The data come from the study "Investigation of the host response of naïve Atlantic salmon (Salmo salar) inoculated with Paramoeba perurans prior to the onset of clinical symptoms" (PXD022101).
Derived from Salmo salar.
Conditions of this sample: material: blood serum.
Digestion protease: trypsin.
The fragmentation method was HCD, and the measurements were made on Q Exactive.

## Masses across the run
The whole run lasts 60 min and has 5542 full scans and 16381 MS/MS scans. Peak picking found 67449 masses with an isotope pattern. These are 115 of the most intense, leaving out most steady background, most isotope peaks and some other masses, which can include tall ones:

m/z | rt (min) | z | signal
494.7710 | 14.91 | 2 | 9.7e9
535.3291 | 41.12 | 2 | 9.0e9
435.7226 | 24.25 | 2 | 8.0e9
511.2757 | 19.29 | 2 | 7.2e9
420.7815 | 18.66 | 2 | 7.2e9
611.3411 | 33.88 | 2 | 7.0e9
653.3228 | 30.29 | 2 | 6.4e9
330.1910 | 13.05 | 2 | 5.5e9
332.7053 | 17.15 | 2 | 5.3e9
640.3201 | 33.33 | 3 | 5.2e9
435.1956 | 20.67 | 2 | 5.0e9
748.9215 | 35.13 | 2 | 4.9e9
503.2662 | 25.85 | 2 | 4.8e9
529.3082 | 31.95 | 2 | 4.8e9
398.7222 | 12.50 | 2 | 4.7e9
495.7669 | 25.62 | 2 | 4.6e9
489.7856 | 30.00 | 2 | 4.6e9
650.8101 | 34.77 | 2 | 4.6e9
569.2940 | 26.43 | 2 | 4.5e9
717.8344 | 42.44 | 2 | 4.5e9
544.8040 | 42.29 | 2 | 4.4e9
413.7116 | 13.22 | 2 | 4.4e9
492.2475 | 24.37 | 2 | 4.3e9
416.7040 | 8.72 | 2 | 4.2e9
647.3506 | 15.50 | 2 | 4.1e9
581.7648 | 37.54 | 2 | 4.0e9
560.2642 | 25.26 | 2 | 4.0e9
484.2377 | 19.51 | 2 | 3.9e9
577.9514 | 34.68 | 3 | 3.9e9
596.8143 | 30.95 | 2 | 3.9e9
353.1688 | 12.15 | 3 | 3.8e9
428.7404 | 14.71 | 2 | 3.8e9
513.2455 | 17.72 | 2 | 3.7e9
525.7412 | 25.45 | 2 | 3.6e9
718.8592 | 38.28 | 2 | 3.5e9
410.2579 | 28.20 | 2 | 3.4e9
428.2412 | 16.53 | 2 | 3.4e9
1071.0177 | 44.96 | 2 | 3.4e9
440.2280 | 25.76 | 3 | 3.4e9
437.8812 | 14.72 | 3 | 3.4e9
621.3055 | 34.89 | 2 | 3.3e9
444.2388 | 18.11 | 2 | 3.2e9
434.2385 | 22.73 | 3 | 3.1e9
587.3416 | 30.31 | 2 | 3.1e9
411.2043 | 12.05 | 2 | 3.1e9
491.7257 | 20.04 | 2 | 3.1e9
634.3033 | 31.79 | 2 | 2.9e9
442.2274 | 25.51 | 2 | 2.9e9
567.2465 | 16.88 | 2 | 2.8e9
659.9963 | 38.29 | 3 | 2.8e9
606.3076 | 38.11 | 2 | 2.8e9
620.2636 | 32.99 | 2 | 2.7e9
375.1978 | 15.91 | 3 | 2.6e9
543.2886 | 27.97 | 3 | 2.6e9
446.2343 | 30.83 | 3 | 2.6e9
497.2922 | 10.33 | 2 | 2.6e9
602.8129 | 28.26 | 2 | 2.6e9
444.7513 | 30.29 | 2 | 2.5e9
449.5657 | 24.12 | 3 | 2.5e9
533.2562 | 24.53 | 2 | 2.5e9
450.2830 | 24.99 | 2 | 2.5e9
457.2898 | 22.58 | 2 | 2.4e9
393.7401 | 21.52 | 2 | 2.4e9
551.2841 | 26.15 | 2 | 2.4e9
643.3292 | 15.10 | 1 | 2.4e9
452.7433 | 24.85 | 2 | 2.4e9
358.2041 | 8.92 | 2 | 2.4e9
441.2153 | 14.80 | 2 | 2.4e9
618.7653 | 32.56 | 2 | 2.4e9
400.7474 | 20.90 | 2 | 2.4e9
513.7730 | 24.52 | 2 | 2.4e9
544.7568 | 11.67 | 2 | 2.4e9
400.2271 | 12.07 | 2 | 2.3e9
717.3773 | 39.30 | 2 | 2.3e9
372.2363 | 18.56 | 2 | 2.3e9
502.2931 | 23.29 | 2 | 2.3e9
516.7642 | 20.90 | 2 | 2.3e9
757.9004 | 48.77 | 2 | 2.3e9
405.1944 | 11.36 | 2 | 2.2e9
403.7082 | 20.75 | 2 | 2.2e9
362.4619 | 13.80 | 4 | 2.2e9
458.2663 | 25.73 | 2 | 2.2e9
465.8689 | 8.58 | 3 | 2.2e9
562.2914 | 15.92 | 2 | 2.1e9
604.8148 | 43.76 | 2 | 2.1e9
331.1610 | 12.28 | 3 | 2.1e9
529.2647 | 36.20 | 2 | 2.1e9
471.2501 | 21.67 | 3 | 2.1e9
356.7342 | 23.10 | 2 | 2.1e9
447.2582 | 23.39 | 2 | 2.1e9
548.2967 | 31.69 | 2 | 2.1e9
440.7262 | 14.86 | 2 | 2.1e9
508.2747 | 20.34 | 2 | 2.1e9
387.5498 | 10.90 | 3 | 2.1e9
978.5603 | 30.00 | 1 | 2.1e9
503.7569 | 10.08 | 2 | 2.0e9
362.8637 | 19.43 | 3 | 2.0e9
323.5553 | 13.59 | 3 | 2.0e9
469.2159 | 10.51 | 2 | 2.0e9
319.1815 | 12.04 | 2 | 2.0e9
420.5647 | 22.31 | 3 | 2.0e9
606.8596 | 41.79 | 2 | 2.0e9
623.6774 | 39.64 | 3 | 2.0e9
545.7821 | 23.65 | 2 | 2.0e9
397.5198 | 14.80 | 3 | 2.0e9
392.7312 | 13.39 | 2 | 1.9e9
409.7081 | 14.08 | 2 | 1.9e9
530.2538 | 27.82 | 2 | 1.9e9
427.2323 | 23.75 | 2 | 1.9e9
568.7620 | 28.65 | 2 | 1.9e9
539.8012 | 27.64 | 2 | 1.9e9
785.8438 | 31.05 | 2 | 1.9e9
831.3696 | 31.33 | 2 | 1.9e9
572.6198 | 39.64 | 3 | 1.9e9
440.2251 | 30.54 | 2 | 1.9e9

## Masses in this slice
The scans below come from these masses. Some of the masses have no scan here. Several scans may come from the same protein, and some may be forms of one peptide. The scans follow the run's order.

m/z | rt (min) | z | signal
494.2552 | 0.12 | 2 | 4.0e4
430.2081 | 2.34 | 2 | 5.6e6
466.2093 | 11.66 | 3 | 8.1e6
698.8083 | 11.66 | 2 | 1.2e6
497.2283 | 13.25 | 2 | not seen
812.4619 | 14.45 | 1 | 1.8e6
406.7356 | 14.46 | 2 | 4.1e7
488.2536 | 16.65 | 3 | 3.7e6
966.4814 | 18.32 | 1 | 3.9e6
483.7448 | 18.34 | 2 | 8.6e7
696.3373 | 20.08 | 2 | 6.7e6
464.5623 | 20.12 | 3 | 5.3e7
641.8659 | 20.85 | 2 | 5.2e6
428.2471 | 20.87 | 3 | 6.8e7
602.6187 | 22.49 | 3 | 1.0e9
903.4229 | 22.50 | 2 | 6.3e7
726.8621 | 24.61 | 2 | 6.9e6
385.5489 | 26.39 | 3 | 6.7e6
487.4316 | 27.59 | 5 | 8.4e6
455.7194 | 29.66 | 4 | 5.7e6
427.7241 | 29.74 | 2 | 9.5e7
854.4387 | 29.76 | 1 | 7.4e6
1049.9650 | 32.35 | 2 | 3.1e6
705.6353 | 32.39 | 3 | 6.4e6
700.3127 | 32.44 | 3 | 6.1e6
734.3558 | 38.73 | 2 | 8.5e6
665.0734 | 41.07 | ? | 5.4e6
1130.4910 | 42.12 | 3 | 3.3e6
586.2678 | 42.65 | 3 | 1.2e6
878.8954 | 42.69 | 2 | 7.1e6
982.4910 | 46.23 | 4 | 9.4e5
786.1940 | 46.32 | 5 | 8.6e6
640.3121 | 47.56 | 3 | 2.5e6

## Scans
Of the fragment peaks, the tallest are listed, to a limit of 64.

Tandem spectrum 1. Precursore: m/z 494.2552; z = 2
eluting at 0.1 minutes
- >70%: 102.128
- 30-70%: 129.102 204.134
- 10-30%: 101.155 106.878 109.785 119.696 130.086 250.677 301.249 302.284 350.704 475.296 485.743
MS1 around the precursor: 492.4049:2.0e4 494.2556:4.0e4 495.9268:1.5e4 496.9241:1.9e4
Peak labels:
| m/z | ion |
|---|---|
| 204.134 | y2 +GK |
| 475.296 | y5 +TGL |
| 129.102 | y1-H2O |
| 130.086 | y1-NH3 |
| 485.743 | parent-NH3^2 |
Possible identities:
1. KSC(cam)HTGLGK | highly likely, 90%
From: Serotransferrin-1 (tf1, P80426) (or a close relative)

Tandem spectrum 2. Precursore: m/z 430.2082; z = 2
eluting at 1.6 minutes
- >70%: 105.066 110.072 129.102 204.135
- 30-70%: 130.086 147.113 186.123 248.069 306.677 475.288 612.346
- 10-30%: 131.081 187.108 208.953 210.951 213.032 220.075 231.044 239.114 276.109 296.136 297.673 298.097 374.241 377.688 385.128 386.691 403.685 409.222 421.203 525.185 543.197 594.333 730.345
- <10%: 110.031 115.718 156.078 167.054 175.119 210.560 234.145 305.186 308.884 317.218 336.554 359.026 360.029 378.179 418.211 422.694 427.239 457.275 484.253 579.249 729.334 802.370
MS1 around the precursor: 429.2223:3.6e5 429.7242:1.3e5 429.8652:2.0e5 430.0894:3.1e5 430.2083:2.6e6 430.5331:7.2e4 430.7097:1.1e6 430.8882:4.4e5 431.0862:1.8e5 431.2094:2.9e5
Peak labels:
| m/z | ion |
|---|---|
| 147.113 | y1 +K |
| 204.135 | y2 +G |
| 317.218 | y3 +L |
| 374.241 | y4 +G |
| 475.288 | y5 +T |
| 612.346 | y6 +H |
| 306.677 | y6^2 |
| 386.691 | y7^2 +C(cam) |
| 248.069 | b2 +SC(cam) |
| 385.128 | b3 +H |
| 543.197 | b5 +TG |
| 129.102 | y1-H2O |
| 130.086 | y1-NH3 |
| 186.123 | y2-H2O |
| 187.108 | y2-NH3 |
| 457.275 | y5-H2O |
| 594.333 | y6-H2O |
| 297.673 | y6-H2O^2 |
| 377.688 | y7-H2O^2 |
| 378.179 | y7-NH3^2 |
| 525.185 | b5-H2O |
| 220.075 | a2 |
| 421.203 | parent-H2O^2 |
| 239.114 | int(HT) |
| 296.136 | int(HTG) |
| 298.097 | int(C(cam)H) |
| 409.222 | int(HTGL) |
| 110.072 | imm. H |
Possible identities:
1. SC(cam)HTGLGK | almost certain, 99%
From: Serotransferrin-1 (tf1, P80426) (or a close relative)

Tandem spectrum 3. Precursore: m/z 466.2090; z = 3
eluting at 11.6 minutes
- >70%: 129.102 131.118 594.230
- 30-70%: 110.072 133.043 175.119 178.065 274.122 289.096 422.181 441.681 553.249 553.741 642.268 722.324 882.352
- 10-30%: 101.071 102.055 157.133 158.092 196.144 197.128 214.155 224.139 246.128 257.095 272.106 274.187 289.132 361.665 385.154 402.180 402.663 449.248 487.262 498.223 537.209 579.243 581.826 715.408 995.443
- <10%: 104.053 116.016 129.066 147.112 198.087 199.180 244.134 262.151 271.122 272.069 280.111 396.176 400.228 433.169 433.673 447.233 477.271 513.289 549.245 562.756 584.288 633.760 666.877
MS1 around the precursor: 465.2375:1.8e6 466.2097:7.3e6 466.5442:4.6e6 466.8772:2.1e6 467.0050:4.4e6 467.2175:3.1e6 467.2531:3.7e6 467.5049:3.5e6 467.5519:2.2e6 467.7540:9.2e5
Peak labels:
| m/z | ion |
|---|---|
| 175.119 | y1 +R |
| 262.151 | y2 +S |
| 422.181 | y3 +C(cam) |
| 537.209 | y4 +D |
| 594.230 | y5 +G |
| 722.324 | y6 +K |
| 361.665 | y6^2 |
| 882.352 | y7 +C(cam) |
| 441.681 | y7^2 |
| 995.443 | y8 +L |
| 498.223 | y8^2 |
| 642.268 | y10^2 +C(cam)Q |
| 274.122 | b2 +LC(cam) |
| 402.180 | b3 +Q |
| 158.092 | y1-NH3 |
| 433.169 | y7-NH3^2 |
| 553.249 | y9-H2O^2 |
| 553.741 | y9-NH3^2 |
| 633.760 | y10-NH3^2 |
| 385.154 | b3-NH3 |
| 246.128 | a2 |
| 289.096 | int(C(cam)Q) |
| 289.132 | int(C(cam)K) |
| 101.071 | imm. Q |
| 133.043 | imm. C(cam) |
| 433.673 | y7-NH3^2 13C |
Possible identities:
1. LC(cam)QLC(cam)KGDC(cam)SR | almost certain, 99%
From: Serotransferrin-1 (tf1, P80426) (or a close relative)

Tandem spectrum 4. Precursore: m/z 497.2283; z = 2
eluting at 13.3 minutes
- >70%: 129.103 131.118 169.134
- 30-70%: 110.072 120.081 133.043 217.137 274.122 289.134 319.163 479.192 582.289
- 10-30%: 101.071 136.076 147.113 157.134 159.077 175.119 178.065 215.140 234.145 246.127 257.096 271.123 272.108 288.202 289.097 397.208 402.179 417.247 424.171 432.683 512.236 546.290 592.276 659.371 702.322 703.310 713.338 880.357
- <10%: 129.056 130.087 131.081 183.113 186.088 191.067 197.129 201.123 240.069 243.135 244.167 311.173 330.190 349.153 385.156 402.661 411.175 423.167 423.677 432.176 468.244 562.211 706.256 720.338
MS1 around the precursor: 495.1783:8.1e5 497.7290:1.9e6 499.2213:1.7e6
Relative to scan 3, this peptide measures about 403.16 Da lighter. Recurring here: that scan's b2 and b3. Moved by the same mass: scan 3's y5 to 191.067 (y2 here), y6 to 319.163 (y3 here), y7 to 479.192 (y4 here), y8 to 592.276 (y5 here).
Peak labels:
| m/z | ion |
|---|---|
| 191.067 | y2 +GD |
| 319.163 | y3 +K |
| 479.192 | y4 +C(cam) |
| 592.276 | y5 +L |
| 720.338 | y6 +Q |
| 880.357 | y7 +C(cam) |
| 274.122 | b2 +LC(cam) |
| 402.179 | b3 +Q |
| 702.322 | y6-H2O |
| 703.310 | y6-NH3 |
| 432.176 | y7-NH3^2 |
| 385.156 | b3-NH3 |
| 246.127 | a2 |
| 562.211 | int(C(cam)QLC(cam)) |
| 101.071 | imm. Q |
| 133.043 | imm. C(cam) |
Possible identities:
1. LC(cam)QLC(cam)KGD | almost certain, 99%
From: Serotransferrin-1 (tf1, P80426) (or a close relative)

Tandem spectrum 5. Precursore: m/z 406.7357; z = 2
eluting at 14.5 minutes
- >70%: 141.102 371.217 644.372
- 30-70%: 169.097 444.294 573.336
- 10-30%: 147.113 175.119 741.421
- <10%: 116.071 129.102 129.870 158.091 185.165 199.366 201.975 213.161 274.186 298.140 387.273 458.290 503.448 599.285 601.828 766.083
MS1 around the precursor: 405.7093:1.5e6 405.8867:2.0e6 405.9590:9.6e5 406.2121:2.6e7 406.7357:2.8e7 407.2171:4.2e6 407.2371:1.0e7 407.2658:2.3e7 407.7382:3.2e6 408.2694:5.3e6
Peak labels:
| m/z | ion |
|---|---|
| 175.119 | y1 +R |
| 274.186 | y2 +V |
| 387.273 | y3 +I |
| 444.294 | y4 +G |
| 573.336 | y5 +E |
| 644.372 | y6 +A |
| 741.421 | y7 +P |
| 371.217 | y7^2 |
| 169.097 | b2 +AP |
| 158.091 | y1-NH3 |
| 141.102 | a2 |
| 185.165 | int(IV-CO) |
| 213.161 | int(IV) |
| 298.140 | int(PAE) |
Possible identities:
1. APAEGIVR | almost certain, 99%
From: a variant or close relative of Serotransferrin-1 (tf1, P80426)

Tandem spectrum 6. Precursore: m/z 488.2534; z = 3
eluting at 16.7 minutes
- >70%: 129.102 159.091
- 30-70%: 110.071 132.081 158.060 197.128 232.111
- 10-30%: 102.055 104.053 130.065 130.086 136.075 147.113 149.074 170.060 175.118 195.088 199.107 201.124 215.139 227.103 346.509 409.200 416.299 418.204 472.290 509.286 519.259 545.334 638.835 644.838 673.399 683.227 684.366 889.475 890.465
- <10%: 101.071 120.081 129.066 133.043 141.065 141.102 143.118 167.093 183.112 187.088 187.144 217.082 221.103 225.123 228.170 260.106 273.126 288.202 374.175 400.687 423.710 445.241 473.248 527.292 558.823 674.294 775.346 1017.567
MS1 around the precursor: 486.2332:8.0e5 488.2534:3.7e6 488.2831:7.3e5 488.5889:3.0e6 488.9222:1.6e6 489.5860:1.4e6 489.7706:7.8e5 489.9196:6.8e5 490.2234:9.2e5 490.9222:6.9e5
Peak labels:
| m/z | ion |
|---|---|
| 147.113 | y1 +K |
| 416.299 | y3 +LR |
| 545.334 | y4 +E |
| 673.399 | y5 +Q |
| 889.475 | y7 +SE |
| 445.241 | y7^2 |
| 1017.567 | y8 +K |
| 509.286 | y8^2 |
| 558.823 | y9^2 +V |
| 638.835 | y10^2 +C(cam) |
| 129.102 | y1-H2O |
| 130.086 | y1-NH3 |
| 527.292 | int(QELR) |
| 101.071 | imm. Q |
| 102.055 | imm. E |
| 133.043 | imm. C(cam) |
| 159.091 | imm. W |
Possible identities:
1. WC(cam)VKSEQELRK | almost certain, 99%
From: Serotransferrin-1 (tf1, P80426) (or a close relative)

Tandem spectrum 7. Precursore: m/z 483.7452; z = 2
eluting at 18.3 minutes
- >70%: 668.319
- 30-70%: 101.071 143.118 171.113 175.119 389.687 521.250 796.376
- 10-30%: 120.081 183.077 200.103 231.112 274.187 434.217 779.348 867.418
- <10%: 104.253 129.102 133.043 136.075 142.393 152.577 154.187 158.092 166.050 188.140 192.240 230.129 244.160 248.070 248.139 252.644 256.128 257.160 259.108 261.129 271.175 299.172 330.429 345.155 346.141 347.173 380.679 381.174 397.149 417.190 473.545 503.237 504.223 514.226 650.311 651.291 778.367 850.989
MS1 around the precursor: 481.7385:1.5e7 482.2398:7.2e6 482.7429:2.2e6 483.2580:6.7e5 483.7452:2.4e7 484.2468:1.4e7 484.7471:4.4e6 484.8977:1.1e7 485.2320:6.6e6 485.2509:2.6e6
Peak labels:
| m/z | ion |
|---|---|
| 175.119 | y1 +R |
| 274.187 | y2 +V |
| 434.217 | y3 +C(cam) |
| 521.250 | y4 +S |
| 261.129 | y4^2 |
| 668.319 | y5 +F |
| 796.376 | y6 +Q |
| 867.418 | y7 +A |
| 171.113 | b2 +VA |
| 299.172 | b3 +Q |
| 158.092 | y1-NH3 |
| 257.160 | y2-NH3 |
| 417.190 | y3-NH3 |
| 503.237 | y4-H2O |
| 504.223 | y4-NH3 |
| 650.311 | y5-H2O |
| 651.291 | y5-NH3 |
| 778.367 | y6-H2O |
| 779.348 | y6-NH3 |
| 389.687 | y6-H2O^2 |
| 143.118 | a2 |
| 271.175 | a3 |
| 200.103 | int(AQ) |
| 248.070 | int(SC(cam)) |
| 347.173 | int(AQF) |
| 101.071 | imm. Q |
| 120.081 | imm. F |
| 133.043 | imm. C(cam) |
Possible identities:
1. VAQFSC(cam)VR | almost certain, 99%
From: a variant or close relative of Serotransferrin-1 (tf1, P80426)

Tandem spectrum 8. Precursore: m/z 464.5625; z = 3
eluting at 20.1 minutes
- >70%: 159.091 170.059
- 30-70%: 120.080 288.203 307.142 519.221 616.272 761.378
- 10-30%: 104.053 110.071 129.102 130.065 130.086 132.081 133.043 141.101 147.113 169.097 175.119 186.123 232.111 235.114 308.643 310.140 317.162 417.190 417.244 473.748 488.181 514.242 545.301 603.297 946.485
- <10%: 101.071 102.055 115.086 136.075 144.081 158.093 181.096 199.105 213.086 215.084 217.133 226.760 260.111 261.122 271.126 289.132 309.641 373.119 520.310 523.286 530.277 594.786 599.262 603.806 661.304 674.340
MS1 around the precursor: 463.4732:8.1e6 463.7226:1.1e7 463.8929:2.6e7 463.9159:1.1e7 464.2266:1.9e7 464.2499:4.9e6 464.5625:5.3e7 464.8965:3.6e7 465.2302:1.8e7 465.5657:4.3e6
Against scan 6, this peptide measures about 71.07 Da lighter. Moved by the same mass, divided by the ion's charge: that scan's y8 to 946.485 (y7 here), y8^2 to 473.748 (y7^2 here), y9^2 to 523.286 (y8^2 here), y10^2 to 603.297 (y9^2 here).
Peak labels:
| m/z | ion |
|---|---|
| 175.119 | y1 +R |
| 288.203 | y2 +L |
| 417.244 | y3 +E |
| 545.301 | y4 +Q |
| 674.340 | y5 +E |
| 761.378 | y6 +S |
| 946.485 | y7 +K(cam) |
| 473.748 | y7^2 |
| 523.286 | y8^2 +V |
| 603.297 | y9^2 +C(cam) |
| 158.093 | y1-NH3 |
| 594.786 | y9-NH3^2 |
| 307.142 | b4-H2O^2 |
| 101.071 | imm. Q |
| 102.055 | imm. E |
| 133.043 | imm. C(cam) |
| 159.091 | imm. W |
Possible identities:
1. WC(cam)VK(cam)SEQELR | highly likely, 90%
From: Serotransferrin-1 (tf1, P80426) (or a close relative)

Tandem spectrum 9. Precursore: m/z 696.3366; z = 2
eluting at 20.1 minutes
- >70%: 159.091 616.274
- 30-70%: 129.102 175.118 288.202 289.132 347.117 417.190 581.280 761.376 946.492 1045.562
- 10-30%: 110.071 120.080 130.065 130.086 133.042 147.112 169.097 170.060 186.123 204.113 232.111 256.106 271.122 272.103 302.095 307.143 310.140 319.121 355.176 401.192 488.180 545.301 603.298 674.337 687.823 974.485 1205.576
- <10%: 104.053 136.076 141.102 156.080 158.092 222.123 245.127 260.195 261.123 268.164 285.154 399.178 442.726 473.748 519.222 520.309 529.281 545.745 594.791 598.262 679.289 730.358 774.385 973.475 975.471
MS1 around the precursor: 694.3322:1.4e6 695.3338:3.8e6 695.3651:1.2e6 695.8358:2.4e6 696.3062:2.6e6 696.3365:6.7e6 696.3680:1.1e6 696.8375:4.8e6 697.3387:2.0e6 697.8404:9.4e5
Same neutral mass as scan 8, at another charge and at about the same time. Recurring here: scan 8's y1, y2, y4, y5, y6, y7, y7^2 and y9^2.
Peak labels:
| m/z | ion |
|---|---|
| 175.118 | y1 +R |
| 288.202 | y2 +L |
| 545.301 | y4 +QE |
| 674.337 | y5 +E |
| 761.376 | y6 +S |
| 946.492 | y7 +K(cam) |
| 473.748 | y7^2 |
| 1045.562 | y8 +V |
| 1205.576 | y9 +C(cam) |
| 603.298 | y9^2 |
| 347.117 | b2 +WC(cam) |
| 158.092 | y1-NH3 |
| 594.791 | y9-NH3^2 |
| 319.121 | a2 |
| 687.823 | parent-NH3^2 |
| 133.042 | imm. C(cam) |
| 159.091 | imm. W |
Possible identities:
1. WC(cam)VK(cam)SEQELR | highly likely, 90%
From: Serotransferrin-1 (tf1, P80426) (or a close relative)

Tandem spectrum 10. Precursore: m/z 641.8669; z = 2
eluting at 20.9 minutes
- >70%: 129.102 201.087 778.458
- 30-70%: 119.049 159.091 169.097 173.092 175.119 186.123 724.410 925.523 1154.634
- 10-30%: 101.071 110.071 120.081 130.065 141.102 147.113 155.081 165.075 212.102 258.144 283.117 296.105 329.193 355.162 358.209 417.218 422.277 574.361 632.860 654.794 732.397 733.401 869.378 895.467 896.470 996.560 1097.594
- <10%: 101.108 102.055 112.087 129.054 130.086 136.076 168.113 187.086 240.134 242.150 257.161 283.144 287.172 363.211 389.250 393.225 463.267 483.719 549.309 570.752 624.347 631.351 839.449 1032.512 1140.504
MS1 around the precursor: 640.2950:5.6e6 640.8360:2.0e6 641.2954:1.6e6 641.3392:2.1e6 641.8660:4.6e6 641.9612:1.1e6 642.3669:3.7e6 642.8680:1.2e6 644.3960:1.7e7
Peak labels:
| m/z | ion |
|---|---|
| 175.119 | y1 +R |
| 389.250 | y3 +TL |
| 574.361 | y4 +K(cam) |
| 778.458 | y6 +GF |
| 925.523 | y7 +F |
| 463.267 | y7^2 |
| 996.560 | y8 +A |
| 549.309 | y9^2 +T |
| 1154.634 | y10 +G |
| 186.123 | b2 +KG |
| 287.172 | b3 +T |
| 358.209 | b4 +A |
| 168.113 | b2-H2O |
| 169.097 | b2-NH3 |
| 101.108 | a1 |
| 632.860 | parent-H2O^2 |
| 112.087 | imm. R-NH3 |
| 120.081 | imm. F |
Possible identities:
1. KGTAFGFK(cam)TLR | highly likely, 90%
From: Serotransferrin-1 (tf1, P80426) (or a close relative)

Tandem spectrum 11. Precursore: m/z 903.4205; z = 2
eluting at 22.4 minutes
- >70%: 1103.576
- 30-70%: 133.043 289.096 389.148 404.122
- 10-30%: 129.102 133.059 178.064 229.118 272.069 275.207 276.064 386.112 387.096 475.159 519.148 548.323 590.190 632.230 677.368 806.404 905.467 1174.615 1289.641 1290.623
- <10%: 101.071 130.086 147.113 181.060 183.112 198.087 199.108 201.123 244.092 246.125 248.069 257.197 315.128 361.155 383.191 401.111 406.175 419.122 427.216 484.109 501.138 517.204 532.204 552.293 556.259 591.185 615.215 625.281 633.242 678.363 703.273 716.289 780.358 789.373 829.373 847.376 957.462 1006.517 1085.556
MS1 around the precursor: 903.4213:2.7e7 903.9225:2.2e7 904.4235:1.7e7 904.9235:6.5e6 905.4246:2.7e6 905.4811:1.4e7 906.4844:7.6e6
Peak labels:
| m/z | ion |
|---|---|
| 147.113 | y1 +K |
| 275.207 | y2 +K |
| 548.323 | y4 +C(cam)I |
| 677.368 | y5 +E |
| 806.404 | y6 +E |
| 905.467 | y7 +V |
| 1006.517 | y8 +T |
| 1103.576 | y9 +P |
| 552.293 | y9^2 |
| 1174.615 | y10 +A |
| 1289.641 | y11 +D |
| 789.373 | y13^2 +C(cam)Q |
| 229.118 | b2 +ID |
| 389.148 | b3 +C(cam) |
| 517.204 | b4 +Q |
| 632.230 | b5 +D |
| 703.273 | b6 +A |
| 129.102 | y1-H2O |
| 130.086 | y1-NH3 |
| 257.197 | y2-H2O |
| 1085.556 | y9-H2O |
| 780.358 | y13-H2O^2 |
| 615.215 | b5-NH3 |
| 201.123 | a2 |
| 361.155 | a3 |
| 199.108 | int(PT) |
| 244.092 | int(QD) |
| 248.069 | int(DC(cam)-CO) |
| 276.064 | int(DC(cam)) |
| 289.096 | int(C(cam)Q) |
| 315.128 | int(QDA) |
| 401.111 | int(EEC(cam)-H2O) |
| 404.122 | int(DC(cam)Q) |
| 419.122 | int(EEC(cam)) |
| 427.216 | int(PTVE) |
| 475.159 | int(C(cam)QDA) |
| 519.148 | int(DC(cam)QD) |
| 532.204 | int(EEC(cam)I) |
| 556.259 | int(PTVEE) |
| 716.289 | int(PTVEEC(cam)) |
| 101.071 | imm. Q |
| 133.043 | imm. C(cam) |
Possible identities:
1. IDC(cam)QDAPTVEEC(cam)IKK | almost certain, 99%
From: a variant or close relative of Serotransferrin-1 (tf1, P80426)

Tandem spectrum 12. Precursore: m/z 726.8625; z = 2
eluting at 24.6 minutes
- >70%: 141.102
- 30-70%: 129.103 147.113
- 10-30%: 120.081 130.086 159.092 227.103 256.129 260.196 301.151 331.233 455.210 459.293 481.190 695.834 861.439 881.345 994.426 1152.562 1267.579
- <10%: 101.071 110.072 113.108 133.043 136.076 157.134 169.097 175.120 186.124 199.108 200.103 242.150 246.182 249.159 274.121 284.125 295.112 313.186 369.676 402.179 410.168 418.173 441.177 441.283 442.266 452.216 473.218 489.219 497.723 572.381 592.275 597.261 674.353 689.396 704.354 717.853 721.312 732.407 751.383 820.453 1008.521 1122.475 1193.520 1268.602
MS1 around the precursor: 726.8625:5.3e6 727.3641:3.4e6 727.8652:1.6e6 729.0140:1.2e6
Peak labels:
| m/z | ion |
|---|---|
| 147.113 | y1 +K |
| 260.196 | y2 +I |
| 331.233 | y3 +A |
| 459.293 | y4 +Q |
| 572.381 | y5 +I |
| 732.407 | y6 +C(cam) |
| 861.439 | y7 +E |
| 1008.521 | y8 +F |
| 1152.562 | y10 +GS |
| 1267.579 | y11 +D |
| 301.151 | b2 +K(cam)D |
| 592.275 | b5 +GSF |
| 721.312 | b6 +E |
| 881.345 | b7 +C(cam) |
| 441.177 | b7^2 |
| 994.426 | b8 +I |
| 497.723 | b8^2 |
| 1122.475 | b9 +Q |
| 1193.520 | b10 +A |
| 597.261 | b10^2 |
| 129.103 | y1-H2O |
| 130.086 | y1-NH3 |
| 441.283 | y4-H2O |
| 442.266 | y4-NH3 |
| 284.125 | b2-NH3 |
| 717.853 | parent-H2O^2 |
| 200.103 | int(QA) |
| 242.150 | int(IQ) |
| 274.121 | int(C(cam)I) |
| 313.186 | int(IQA) |
| 402.179 | int(C(cam)IQ) |
| 473.218 | int(C(cam)IQA) |
| 101.071 | imm. Q |
| 120.081 | imm. F |
| 133.043 | imm. C(cam) |
Possible identities:
1. K(cam)DGSFEC(cam)IQAIK | more likely than not, 70%
2. (cam)-KDGSFEC(cam)IQAIK | less likely, 20%
The doubt is over which residue is modified.
From: Serotransferrin-1 (tf1, P80426) (or a close relative)

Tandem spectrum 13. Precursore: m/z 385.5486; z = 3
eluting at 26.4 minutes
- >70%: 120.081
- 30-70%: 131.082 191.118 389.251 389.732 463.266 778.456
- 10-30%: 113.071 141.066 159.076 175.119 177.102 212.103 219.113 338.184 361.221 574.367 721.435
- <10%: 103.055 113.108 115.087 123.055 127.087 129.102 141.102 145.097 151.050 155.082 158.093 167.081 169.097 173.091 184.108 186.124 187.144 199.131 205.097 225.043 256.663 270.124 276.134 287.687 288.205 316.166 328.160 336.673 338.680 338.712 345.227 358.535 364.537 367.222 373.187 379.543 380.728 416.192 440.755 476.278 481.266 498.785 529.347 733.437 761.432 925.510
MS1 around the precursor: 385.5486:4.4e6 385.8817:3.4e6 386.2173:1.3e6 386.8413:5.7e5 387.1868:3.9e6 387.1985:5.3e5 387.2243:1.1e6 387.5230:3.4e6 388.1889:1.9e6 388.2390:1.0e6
Compared with scan 10, this peptide measures about 128.10 Da lighter. The peaks in common include that scan's y1, y3, y4, y6 and y7^2. Shifted by that mass: scan 10's b3 to 159.076 (b2 here).
Peak labels:
| m/z | ion |
|---|---|
| 175.119 | y1 +R |
| 288.205 | y2 +L |
| 389.251 | y3 +T |
| 574.367 | y4 +K(cam) |
| 287.687 | y4^2 |
| 721.435 | y5 +F |
| 361.221 | y5^2 |
| 778.456 | y6 +G |
| 389.732 | y6^2 |
| 463.266 | y7^2 +F |
| 498.785 | y8^2 +A |
| 159.076 | b2 +GT |
| 158.093 | y1-NH3 |
| 186.124 | y3-H2O^2 |
| 761.432 | y6-NH3 |
| 380.728 | y6-H2O^2 |
| 141.066 | b2-H2O |
| 212.103 | b3-H2O |
| 416.192 | b5-H2O |
| 131.082 | a2 |
| 379.543 | parent-H2O^3 |
| 145.097 | int(TA-CO) |
| 155.082 | int(TA-H2O) |
| 173.091 | int(TA) |
| 177.102 | int(FG-CO) |
| 191.118 | int(AF-CO) |
| 205.097 | int(FG) |
| 219.113 | int(AF) |
| 276.134 | int(AFG) |
| 120.081 | imm. F |
Possible identities:
1. GTAFGFK(cam)TLR | highly likely, 90%
From: Serotransferrin-1 (tf1, P80426) (or a close relative)

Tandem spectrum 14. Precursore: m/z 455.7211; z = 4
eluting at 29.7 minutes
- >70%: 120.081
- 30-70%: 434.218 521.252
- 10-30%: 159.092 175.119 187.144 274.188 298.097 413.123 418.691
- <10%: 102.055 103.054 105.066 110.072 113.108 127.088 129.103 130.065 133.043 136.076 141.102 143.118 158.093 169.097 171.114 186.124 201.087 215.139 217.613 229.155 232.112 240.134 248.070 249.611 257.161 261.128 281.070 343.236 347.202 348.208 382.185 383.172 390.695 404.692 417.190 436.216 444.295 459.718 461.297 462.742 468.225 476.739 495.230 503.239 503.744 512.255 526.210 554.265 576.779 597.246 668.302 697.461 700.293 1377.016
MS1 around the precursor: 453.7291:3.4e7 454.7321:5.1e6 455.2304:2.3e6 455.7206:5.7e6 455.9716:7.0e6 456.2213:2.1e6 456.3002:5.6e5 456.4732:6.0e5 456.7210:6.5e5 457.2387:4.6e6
Peak labels:
| m/z | ion |
|---|---|
| 175.119 | y1 +R |
| 274.188 | y2 +V |
| 434.218 | y3 +C(cam) |
| 217.613 | y3^2 |
| 521.252 | y4 +S |
| 261.128 | y4^2 |
| 298.097 | b2 +C(cam)H |
| 413.123 | b3 +D |
| 526.210 | b4 +L |
| 597.246 | b5 +A |
| 476.739 | b8^2 +AK(cam)V |
| 512.255 | b9^2 +A |
| 576.779 | b10^2 +E |
| 158.093 | y1-NH3 |
| 257.161 | y2-NH3 |
| 417.190 | y3-NH3 |
| 503.239 | y4-H2O |
| 418.691 | b7-NH3^2 |
| 468.225 | b8-NH3^2 |
| 503.744 | b9-NH3^2 |
| 133.043 | a1 |
| 143.118 | int(VA-CO) |
| 171.114 | int(VA) |
| 201.087 | int(AE) |
| 248.070 | int(SC(cam)) |
| 102.055 | imm. E |
| 110.072 | imm. H |
| 120.081 | imm. F |
Possible identities:
1. C(cam)HDLAAK(cam)VAEFSC(cam)VR | more likely than not, 70%
From: Serotransferrin-1 (tf1, P80426) (or a close relative), if the peptide is right

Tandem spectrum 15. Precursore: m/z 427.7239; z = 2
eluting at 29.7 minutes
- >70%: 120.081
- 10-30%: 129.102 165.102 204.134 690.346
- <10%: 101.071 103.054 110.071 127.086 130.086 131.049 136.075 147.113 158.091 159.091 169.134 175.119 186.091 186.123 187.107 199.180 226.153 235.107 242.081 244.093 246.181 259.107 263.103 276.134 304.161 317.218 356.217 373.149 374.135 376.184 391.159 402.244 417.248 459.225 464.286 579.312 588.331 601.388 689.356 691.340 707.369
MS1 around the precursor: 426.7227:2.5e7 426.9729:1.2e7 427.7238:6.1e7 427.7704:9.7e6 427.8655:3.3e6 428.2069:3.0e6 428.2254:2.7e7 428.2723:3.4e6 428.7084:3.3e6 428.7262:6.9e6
Peak labels:
| m/z | ion |
|---|---|
| 147.113 | y1 +K |
| 204.134 | y2 +G |
| 317.218 | y3 +L |
| 464.286 | y4 +F |
| 579.312 | y5 +D |
| 707.369 | y6 +Q |
| 276.134 | b2 +FQ |
| 391.159 | b3 +D |
| 129.102 | y1-H2O |
| 130.086 | y1-NH3 |
| 186.123 | y2-H2O |
| 187.107 | y2-NH3 |
| 689.356 | y6-H2O |
| 690.346 | y6-NH3 |
| 259.107 | b2-NH3 |
| 373.149 | b3-H2O |
| 374.135 | b3-NH3 |
| 235.107 | int(DF-CO) |
| 244.093 | int(QD) |
| 263.103 | int(DF) |
| 376.184 | int(DFL) |
| 101.071 | imm. Q |
| 120.081 | imm. F |
Possible identities:
1. FQDFLGK | almost certain, 99%
From: a variant or close relative of Serotransferrin-1 (tf1, P80426)

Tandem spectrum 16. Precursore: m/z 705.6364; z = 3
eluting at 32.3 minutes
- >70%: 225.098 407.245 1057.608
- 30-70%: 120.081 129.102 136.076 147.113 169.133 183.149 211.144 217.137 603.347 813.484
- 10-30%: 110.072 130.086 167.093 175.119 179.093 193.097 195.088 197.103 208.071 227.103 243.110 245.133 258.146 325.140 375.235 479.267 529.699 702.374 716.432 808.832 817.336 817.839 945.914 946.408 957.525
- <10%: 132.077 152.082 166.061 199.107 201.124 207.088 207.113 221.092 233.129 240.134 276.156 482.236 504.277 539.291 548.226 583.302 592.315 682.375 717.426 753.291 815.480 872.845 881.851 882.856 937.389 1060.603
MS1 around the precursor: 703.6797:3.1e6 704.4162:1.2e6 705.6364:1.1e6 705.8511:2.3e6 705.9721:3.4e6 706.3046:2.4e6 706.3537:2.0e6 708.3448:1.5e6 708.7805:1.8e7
Peak labels:
| m/z | ion |
|---|---|
| 147.113 | y1 +K |
| 817.336 | y13^2 |
| 881.851 | y14^2 +E |
| 945.914 | y15^2 +K |
| 225.098 | b2 +SH |
| 482.236 | b4 +KE |
| 529.699 | b8^2 |
| 129.102 | y1-H2O |
| 130.086 | y1-NH3 |
| 808.832 | y13-NH3^2 |
| 872.845 | y14-H2O^2 |
| 937.389 | y15-NH3^2 |
| 207.088 | b2-H2O |
| 197.103 | a2 |
| 110.072 | imm. H |
| 120.081 | imm. F |
| 136.076 | imm. Y |
| 817.839 | y13^2 13C |
| 946.408 | y15^2 13C |
Possible identities:
1. SHKEPYYDYAGAFQC(cam)LK + a calcium ion in place of two protons (+37.947 Da) (site open) | about even, 40%
From: Serotransferrin-1 (tf1, P80426) (or a close relative), if the peptide is right

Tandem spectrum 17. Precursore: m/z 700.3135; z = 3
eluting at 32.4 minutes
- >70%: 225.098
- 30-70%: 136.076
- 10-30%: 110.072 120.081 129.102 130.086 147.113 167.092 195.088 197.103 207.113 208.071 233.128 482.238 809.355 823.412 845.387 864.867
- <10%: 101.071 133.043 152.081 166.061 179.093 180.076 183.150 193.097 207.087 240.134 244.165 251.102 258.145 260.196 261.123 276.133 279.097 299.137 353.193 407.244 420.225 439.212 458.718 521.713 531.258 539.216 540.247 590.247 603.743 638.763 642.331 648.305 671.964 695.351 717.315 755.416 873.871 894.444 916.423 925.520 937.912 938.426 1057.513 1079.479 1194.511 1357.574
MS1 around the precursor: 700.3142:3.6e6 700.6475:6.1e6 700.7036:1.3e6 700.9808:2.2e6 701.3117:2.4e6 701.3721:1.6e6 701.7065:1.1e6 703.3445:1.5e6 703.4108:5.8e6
Peak labels:
| m/z | ion |
|---|---|
| 147.113 | y1 +K |
| 260.196 | y2 +L |
| 420.225 | y3 +C(cam) |
| 695.351 | y5 +FQ |
| 823.412 | y7 +GA |
| 894.444 | y8 +A |
| 1057.513 | y9 +Y |
| 1194.511 | y10 +D(na) |
| 1357.574 | y11 +Y |
| 809.355 | y13^2 +PY |
| 873.871 | y14^2 +E |
| 937.912 | y15^2 +K |
| 225.098 | b2 +SH |
| 353.193 | b3 +K |
| 482.238 | b4 +E |
| 521.713 | b8^2 |
| 638.763 | b10^2 +YA |
| 129.102 | y1-H2O |
| 130.086 | y1-NH3 |
| 531.258 | y4-NH3 |
| 439.212 | y8-NH3^2 |
| 864.867 | y14-H2O^2 |
| 207.087 | b2-H2O |
| 197.103 | a2 |
| 233.128 | int(PY-CO) |
| 240.134 | int(KE-H2O) |
| 258.145 | int(KE) |
| 261.123 | int(PY) |
| 276.133 | int(FQ) |
| 101.071 | imm. Q |
| 110.072 | imm. H |
| 120.081 | imm. F |
| 133.043 | imm. C(cam) |
| 136.076 | imm. Y |
Possible identities:
1. SHKEPYYDYAGAFQC(cam)LK with a sodium ion in place of a proton (+21.982 Da); the site is not settled | highly likely, 90%
From: Serotransferrin-1 (tf1, P80426) (or a close relative)

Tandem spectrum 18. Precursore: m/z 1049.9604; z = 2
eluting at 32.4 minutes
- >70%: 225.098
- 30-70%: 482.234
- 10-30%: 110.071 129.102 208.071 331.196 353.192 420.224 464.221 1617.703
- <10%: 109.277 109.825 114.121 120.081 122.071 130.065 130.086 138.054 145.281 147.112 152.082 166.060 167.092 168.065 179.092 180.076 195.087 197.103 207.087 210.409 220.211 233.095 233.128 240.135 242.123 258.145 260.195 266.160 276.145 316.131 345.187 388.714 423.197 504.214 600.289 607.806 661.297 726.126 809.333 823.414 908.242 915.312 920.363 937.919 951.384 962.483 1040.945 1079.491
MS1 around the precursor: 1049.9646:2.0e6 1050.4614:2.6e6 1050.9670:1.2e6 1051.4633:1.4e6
Peak labels:
| m/z | ion |
|---|---|
| 147.112 | y1 +K |
| 260.195 | y2 +L |
| 420.224 | y3 +C(cam) |
| 823.414 | y7 |
| 1617.703 | y13 |
| 937.919 | y15^2 +KE |
| 225.098 | b2 +SH |
| 353.192 | b3 +K |
| 482.234 | b4 +E |
| 920.363 | b15^2 |
| 129.102 | y1-H2O |
| 130.086 | y1-NH3 |
| 207.087 | b2-H2O |
| 464.221 | b4-H2O |
| 197.103 | a2 |
| 1040.945 | parent-H2O^2 |
| 240.135 | int(KE-H2O) |
| 258.145 | int(KE) |
| 266.160 | int(HK) |
| 110.071 | imm. H |
| 120.081 | imm. F |
Possible identities:
1. SHKEPYYDYAGAFQC(cam)LK plus a sodium ion in place of a proton (+21.982 Da), site not determined | about even, 40%
From: Serotransferrin-1 (tf1, P80426) (or a close relative), if the peptide is right

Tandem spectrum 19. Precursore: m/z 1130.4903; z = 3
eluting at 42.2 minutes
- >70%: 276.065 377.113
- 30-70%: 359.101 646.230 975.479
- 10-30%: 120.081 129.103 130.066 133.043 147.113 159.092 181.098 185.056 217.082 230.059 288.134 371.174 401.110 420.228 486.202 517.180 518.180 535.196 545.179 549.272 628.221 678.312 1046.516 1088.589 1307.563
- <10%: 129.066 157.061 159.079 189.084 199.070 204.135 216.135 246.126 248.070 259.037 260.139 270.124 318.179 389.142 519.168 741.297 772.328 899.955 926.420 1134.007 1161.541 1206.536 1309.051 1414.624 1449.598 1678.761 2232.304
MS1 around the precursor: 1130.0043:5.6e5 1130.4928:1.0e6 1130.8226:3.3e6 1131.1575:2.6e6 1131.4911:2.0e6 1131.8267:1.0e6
Peak labels:
| m/z | ion |
|---|---|
| 147.113 | y1 +K |
| 420.228 | y3 +C(cam)I |
| 549.272 | y4 +E |
| 678.312 | y5 +E |
| 975.479 | y8 +PTV |
| 1046.516 | y9 +A |
| 1161.541 | y10 +D |
| 1206.536 | y21^2 |
| 276.065 | b2 +C(cam)D |
| 377.113 | b3 +T |
| 129.103 | y1-H2O |
| 359.101 | b3-H2O |
| 545.179 | b4-H2O |
| 646.230 | b5-H2O |
| 133.043 | a1 |
| 248.070 | a2 |
| 199.070 | int(DT-H2O) |
| 216.135 | int(SK) |
| 217.082 | int(DT) |
| 260.139 | int(TW-CO) |
| 270.124 | int(TW-H2O) |
| 288.134 | int(TW) |
| 120.081 | imm. F |
| 159.092 | imm. W |
Possible identities:
1. C(cam)DTWTINSFADGESKIDC(cam)QDAPTVEEC(cam)IK | highly likely, 90%
From: a variant or close relative of Serotransferrin-1 (tf1, P80426)

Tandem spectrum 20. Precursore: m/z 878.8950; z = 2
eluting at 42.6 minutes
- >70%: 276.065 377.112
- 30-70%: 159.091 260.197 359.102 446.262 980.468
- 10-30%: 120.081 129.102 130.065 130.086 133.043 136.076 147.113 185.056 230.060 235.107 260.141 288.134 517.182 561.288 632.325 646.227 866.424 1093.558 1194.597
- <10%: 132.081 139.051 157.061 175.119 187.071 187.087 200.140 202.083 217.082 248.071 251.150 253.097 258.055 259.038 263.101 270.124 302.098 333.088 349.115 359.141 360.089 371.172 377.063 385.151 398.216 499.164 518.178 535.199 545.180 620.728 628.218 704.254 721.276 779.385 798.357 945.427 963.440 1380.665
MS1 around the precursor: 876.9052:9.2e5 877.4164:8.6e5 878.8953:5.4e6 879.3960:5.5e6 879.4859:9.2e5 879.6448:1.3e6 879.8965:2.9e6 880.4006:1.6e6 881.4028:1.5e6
Peak labels:
| m/z | ion |
|---|---|
| 147.113 | y1 +K |
| 260.197 | y2 +I |
| 446.262 | y4 +GE |
| 561.288 | y5 +D |
| 632.325 | y6 +A |
| 779.385 | y7 +F |
| 866.424 | y8 +S |
| 980.468 | y9 +N |
| 1093.558 | y10 +I |
| 1194.597 | y11 +T |
| 1380.665 | y12 +W |
| 276.065 | b2 +C(cam)D |
| 377.112 | b3 +T |
| 129.102 | y1-H2O |
| 130.086 | y1-NH3 |
| 963.440 | y9-NH3 |
| 258.055 | b2-H2O |
| 359.102 | b3-H2O |
| 545.180 | b4-H2O |
| 646.227 | b5-H2O |
| 133.043 | a1 |
| 248.071 | a2 |
| 349.115 | a3 |
| 187.071 | int(AD) |
| 202.083 | int(NS) |
| 217.082 | int(DT) |
| 235.107 | int(SF) |
| 260.141 | int(TW-CO) |
| 270.124 | int(TW-H2O) |
| 288.134 | int(TW) |
| 302.098 | int(DGE) |
| 120.081 | imm. F |
| 159.091 | imm. W |
Possible identities:
1. C(cam)DTWTINSFADGEIK | almost certain, 99%
From: a variant or close relative of Serotransferrin-1 (tf1, P80426)

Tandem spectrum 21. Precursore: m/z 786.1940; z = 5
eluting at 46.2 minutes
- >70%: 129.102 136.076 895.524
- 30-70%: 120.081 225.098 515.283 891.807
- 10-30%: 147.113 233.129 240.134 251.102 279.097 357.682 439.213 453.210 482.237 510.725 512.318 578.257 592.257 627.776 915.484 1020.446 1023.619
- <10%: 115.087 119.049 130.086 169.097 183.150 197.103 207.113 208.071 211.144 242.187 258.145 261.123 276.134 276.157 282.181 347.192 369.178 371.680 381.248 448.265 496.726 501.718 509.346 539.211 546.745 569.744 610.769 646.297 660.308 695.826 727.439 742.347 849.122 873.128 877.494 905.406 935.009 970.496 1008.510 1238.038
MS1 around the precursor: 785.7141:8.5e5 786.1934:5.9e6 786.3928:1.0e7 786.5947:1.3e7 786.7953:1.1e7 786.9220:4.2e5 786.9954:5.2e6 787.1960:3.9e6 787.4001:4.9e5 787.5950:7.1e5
Compared with scan 17, the neutral mass is about 1828.01 Da heavier. The peaks in common include that scan's b2, b4 and y1.
Peak labels:
| m/z | ion |
|---|---|
| 147.113 | y1 +K |
| 276.157 | y2 +E |
| 347.192 | y3 +A |
| 515.283 | y5 +PA |
| 258.145 | y5^2 |
| 895.524 | y9 |
| 448.265 | y9^2 |
| 1023.619 | y10 +K |
| 512.318 | y10^2 |
| 727.439 | y14^2 |
| 877.494 | y18^2 |
| 935.009 | y19^2 +D |
| 849.122 | y24^3 |
| 891.807 | y26^3 +GA |
| 915.484 | y27^3 +A |
| 225.098 | b2 +SH |
| 482.237 | b4 +KE |
| 742.347 | b6 +PY |
| 371.680 | b6^2 |
| 905.406 | b7 +Y |
| 453.210 | b7^2 |
| 1020.446 | b8 +D |
| 510.725 | b8^2 |
| 592.257 | b9^2 +Y |
| 627.776 | b10^2 +A |
| 129.102 | y1-H2O |
| 130.086 | y1-NH3 |
| 501.718 | b8-H2O^2 |
| 197.103 | a2 |
| 169.097 | int(PA) |
| 183.150 | int(PL-CO) |
| 211.144 | int(PL) |
| 233.129 | int(PY-CO) |
| 240.134 | int(PAA) |
| 242.187 | int(LK) |
| 251.102 | int(YD-CO) |
| 261.123 | int(PY) |
| 276.134 | int(FQ) |
| 279.097 | int(YD) |
| 282.181 | int(PLA) |
| 369.178 | int(PAAE) |
| 381.248 | int(PLAV) |
| 539.211 | int(PYYD) |
| 120.081 | imm. F |
| 136.076 | imm. Y |
Possible identities:
1. SHKEPYYDYAGAFQC(cam)LKDGAGDVAFIKPLAVPAAEK | highly likely, 90%
From: Serotransferrin-1 (tf1, P80426) (or a close relative)

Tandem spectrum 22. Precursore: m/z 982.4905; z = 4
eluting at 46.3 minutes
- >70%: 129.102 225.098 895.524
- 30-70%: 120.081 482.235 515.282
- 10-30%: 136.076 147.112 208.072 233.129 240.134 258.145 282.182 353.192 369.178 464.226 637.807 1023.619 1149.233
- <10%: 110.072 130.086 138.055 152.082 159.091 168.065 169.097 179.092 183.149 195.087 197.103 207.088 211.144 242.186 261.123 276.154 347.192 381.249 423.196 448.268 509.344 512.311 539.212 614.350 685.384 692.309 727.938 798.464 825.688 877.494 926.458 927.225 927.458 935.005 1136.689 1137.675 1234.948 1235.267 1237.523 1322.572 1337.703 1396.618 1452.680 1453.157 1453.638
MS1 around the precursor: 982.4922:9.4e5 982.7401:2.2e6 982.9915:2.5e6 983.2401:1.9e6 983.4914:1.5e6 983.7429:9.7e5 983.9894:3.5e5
Same neutral mass as scan 21, in a different charge state and at about the same time. Shared peaks include that scan's y5, y5^2, y9, y9^2, y10, y10^2, y18^2 and y19^2.
Peak labels:
| m/z | ion |
|---|---|
| 147.112 | y1 +K |
| 276.154 | y2 +E |
| 347.192 | y3 +A |
| 515.282 | y5 +PA |
| 258.145 | y5^2 |
| 614.350 | y6 +V |
| 685.384 | y7 +A |
| 798.464 | y8 +L |
| 895.524 | y9 +P |
| 448.268 | y9^2 |
| 1023.619 | y10 +K |
| 512.311 | y10^2 |
| 1136.689 | y11 +I |
| 877.494 | y18^2 |
| 935.005 | y19^2 +D |
| 1149.233 | y32^3 |
| 1234.948 | y34^3 +KE |
| 225.098 | b2 +SH |
| 353.192 | b3 +K |
| 482.235 | b4 +E |
| 1237.523 | b22^2 |
| 1322.572 | b24^2 +VA |
| 1452.680 | b26^2 +FI |
| 129.102 | y1-H2O |
| 130.086 | y1-NH3 |
| 207.088 | b2-H2O |
| 464.226 | b4-H2O |
| 197.103 | a2 |
| 169.097 | int(PA) |
| 183.149 | int(PL-CO) |
| 211.144 | int(PL) |
| 233.129 | int(PY-CO) |
| 240.134 | int(PAA) |
| 242.186 | int(LK) |
| 261.123 | int(PY) |
| 282.182 | int(PLA) |
| 369.178 | int(PAAE) |
| 381.249 | int(PLAV) |
| 539.212 | int(PYYD) |
| 110.072 | imm. H |
| 120.081 | imm. F |
| 136.076 | imm. Y |
Possible identities:
1. SHKEPYYDYAGAFQC(cam)LKDGAGDVAFIKPLAVPAAEK | highly likely, 90%
From: Serotransferrin-1 (tf1, P80426) (or a close relative)

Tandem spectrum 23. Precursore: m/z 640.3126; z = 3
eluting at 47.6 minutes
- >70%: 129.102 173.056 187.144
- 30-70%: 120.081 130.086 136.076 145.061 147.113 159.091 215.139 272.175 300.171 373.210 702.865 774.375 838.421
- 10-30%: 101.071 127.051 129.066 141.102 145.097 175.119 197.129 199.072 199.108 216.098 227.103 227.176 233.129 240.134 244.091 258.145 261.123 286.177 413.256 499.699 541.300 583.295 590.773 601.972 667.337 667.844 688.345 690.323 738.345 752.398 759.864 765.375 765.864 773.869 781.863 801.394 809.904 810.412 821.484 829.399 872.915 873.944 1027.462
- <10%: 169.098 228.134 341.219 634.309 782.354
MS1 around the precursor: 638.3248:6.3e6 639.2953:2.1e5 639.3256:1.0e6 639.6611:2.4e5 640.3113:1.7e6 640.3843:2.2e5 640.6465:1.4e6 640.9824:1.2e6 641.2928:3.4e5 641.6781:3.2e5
Peak labels: nothing assigned
Possible identities: no reliable match

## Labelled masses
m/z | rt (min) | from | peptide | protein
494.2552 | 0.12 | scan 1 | KSC(cam)HTGLGK | tf1 (or a close relative)
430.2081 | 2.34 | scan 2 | SC(cam)HTGLGK | tf1 (or a close relative)
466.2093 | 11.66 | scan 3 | LC(cam)QLC(cam)KGDC(cam)SR | tf1 (or a close relative)
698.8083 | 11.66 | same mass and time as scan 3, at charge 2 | LC(cam)QLC(cam)KGDC(cam)SR | tf1 (or a close relative)
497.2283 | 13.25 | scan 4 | LC(cam)QLC(cam)KGD | tf1 (or a close relative)
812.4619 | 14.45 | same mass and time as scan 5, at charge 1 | APAEGIVR | a variant or close relative of tf1
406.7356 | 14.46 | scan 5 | APAEGIVR | a variant or close relative of tf1
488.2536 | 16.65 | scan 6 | WC(cam)VKSEQELRK | tf1 (or a close relative)
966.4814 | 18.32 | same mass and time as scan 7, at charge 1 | VAQFSC(cam)VR | a variant or close relative of tf1
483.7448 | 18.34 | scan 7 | VAQFSC(cam)VR | a variant or close relative of tf1
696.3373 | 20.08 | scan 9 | WC(cam)VK(cam)SEQELR | tf1 (or a close relative)
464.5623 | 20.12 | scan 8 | WC(cam)VK(cam)SEQELR | tf1 (or a close relative)
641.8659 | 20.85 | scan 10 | KGTAFGFK(cam)TLR | tf1 (or a close relative)
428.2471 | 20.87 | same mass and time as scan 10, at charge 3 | KGTAFGFK(cam)TLR | tf1 (or a close relative)
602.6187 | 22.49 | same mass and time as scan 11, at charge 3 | IDC(cam)QDAPTVEEC(cam)IKK | a variant or close relative of tf1
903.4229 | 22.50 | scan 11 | IDC(cam)QDAPTVEEC(cam)IKK | a variant or close relative of tf1
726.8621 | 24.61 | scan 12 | K(cam)DGSFEC(cam)IQAIK (site uncertain) | tf1 (or a close relative)
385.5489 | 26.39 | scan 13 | GTAFGFK(cam)TLR | tf1 (or a close relative)
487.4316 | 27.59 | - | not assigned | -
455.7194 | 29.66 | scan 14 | C(cam)HDLAAK(cam)VAEFSC(cam)VR (uncertain) | tf1 (or a close relative), if the peptide is right
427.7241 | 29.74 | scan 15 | FQDFLGK | a variant or close relative of tf1
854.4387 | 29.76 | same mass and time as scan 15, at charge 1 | FQDFLGK | a variant or close relative of tf1
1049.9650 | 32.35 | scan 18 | SHKEPYYDYAGAFQC(cam)LK with a sodium ion in place of a proton (+21.982 Da) (unlocalised) (only a guess) | tf1 (or a close relative), if the peptide is right
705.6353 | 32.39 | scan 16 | SHKEPYYDYAGAFQC(cam)LK with a calcium ion in place of two protons (+37.947 Da); the site is not settled (only a guess) | tf1 (or a close relative), if the peptide is right
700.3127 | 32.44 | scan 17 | SHKEPYYDYAGAFQC(cam)LK plus a sodium ion in place of a proton (+21.982 Da), site not determined | tf1 (or a close relative)
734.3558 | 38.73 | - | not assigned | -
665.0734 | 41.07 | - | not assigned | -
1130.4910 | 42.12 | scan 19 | C(cam)DTWTINSFADGESKIDC(cam)QDAPTVEEC(cam)IK | a variant or close relative of tf1
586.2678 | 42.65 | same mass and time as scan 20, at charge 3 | C(cam)DTWTINSFADGEIK | a variant or close relative of tf1
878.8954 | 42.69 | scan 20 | C(cam)DTWTINSFADGEIK | a variant or close relative of tf1
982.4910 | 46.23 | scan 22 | SHKEPYYDYAGAFQC(cam)LKDGAGDVAFIKPLAVPAAEK | tf1 (or a close relative)
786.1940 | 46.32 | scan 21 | SHKEPYYDYAGAFQC(cam)LKDGAGDVAFIKPLAVPAAEK | tf1 (or a close relative)
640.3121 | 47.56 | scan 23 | not assigned | -

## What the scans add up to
- Scans 1, 2, 3, 4, 5, 6, 7, 8, 9, 10, 11, 12, 13, 15, 17, 19, 20, 21 and 22: 17 peptides of Serotransferrin-1 (tf1, P80426) or of its close relatives. Scans 14, 16 and 18 may belong here too.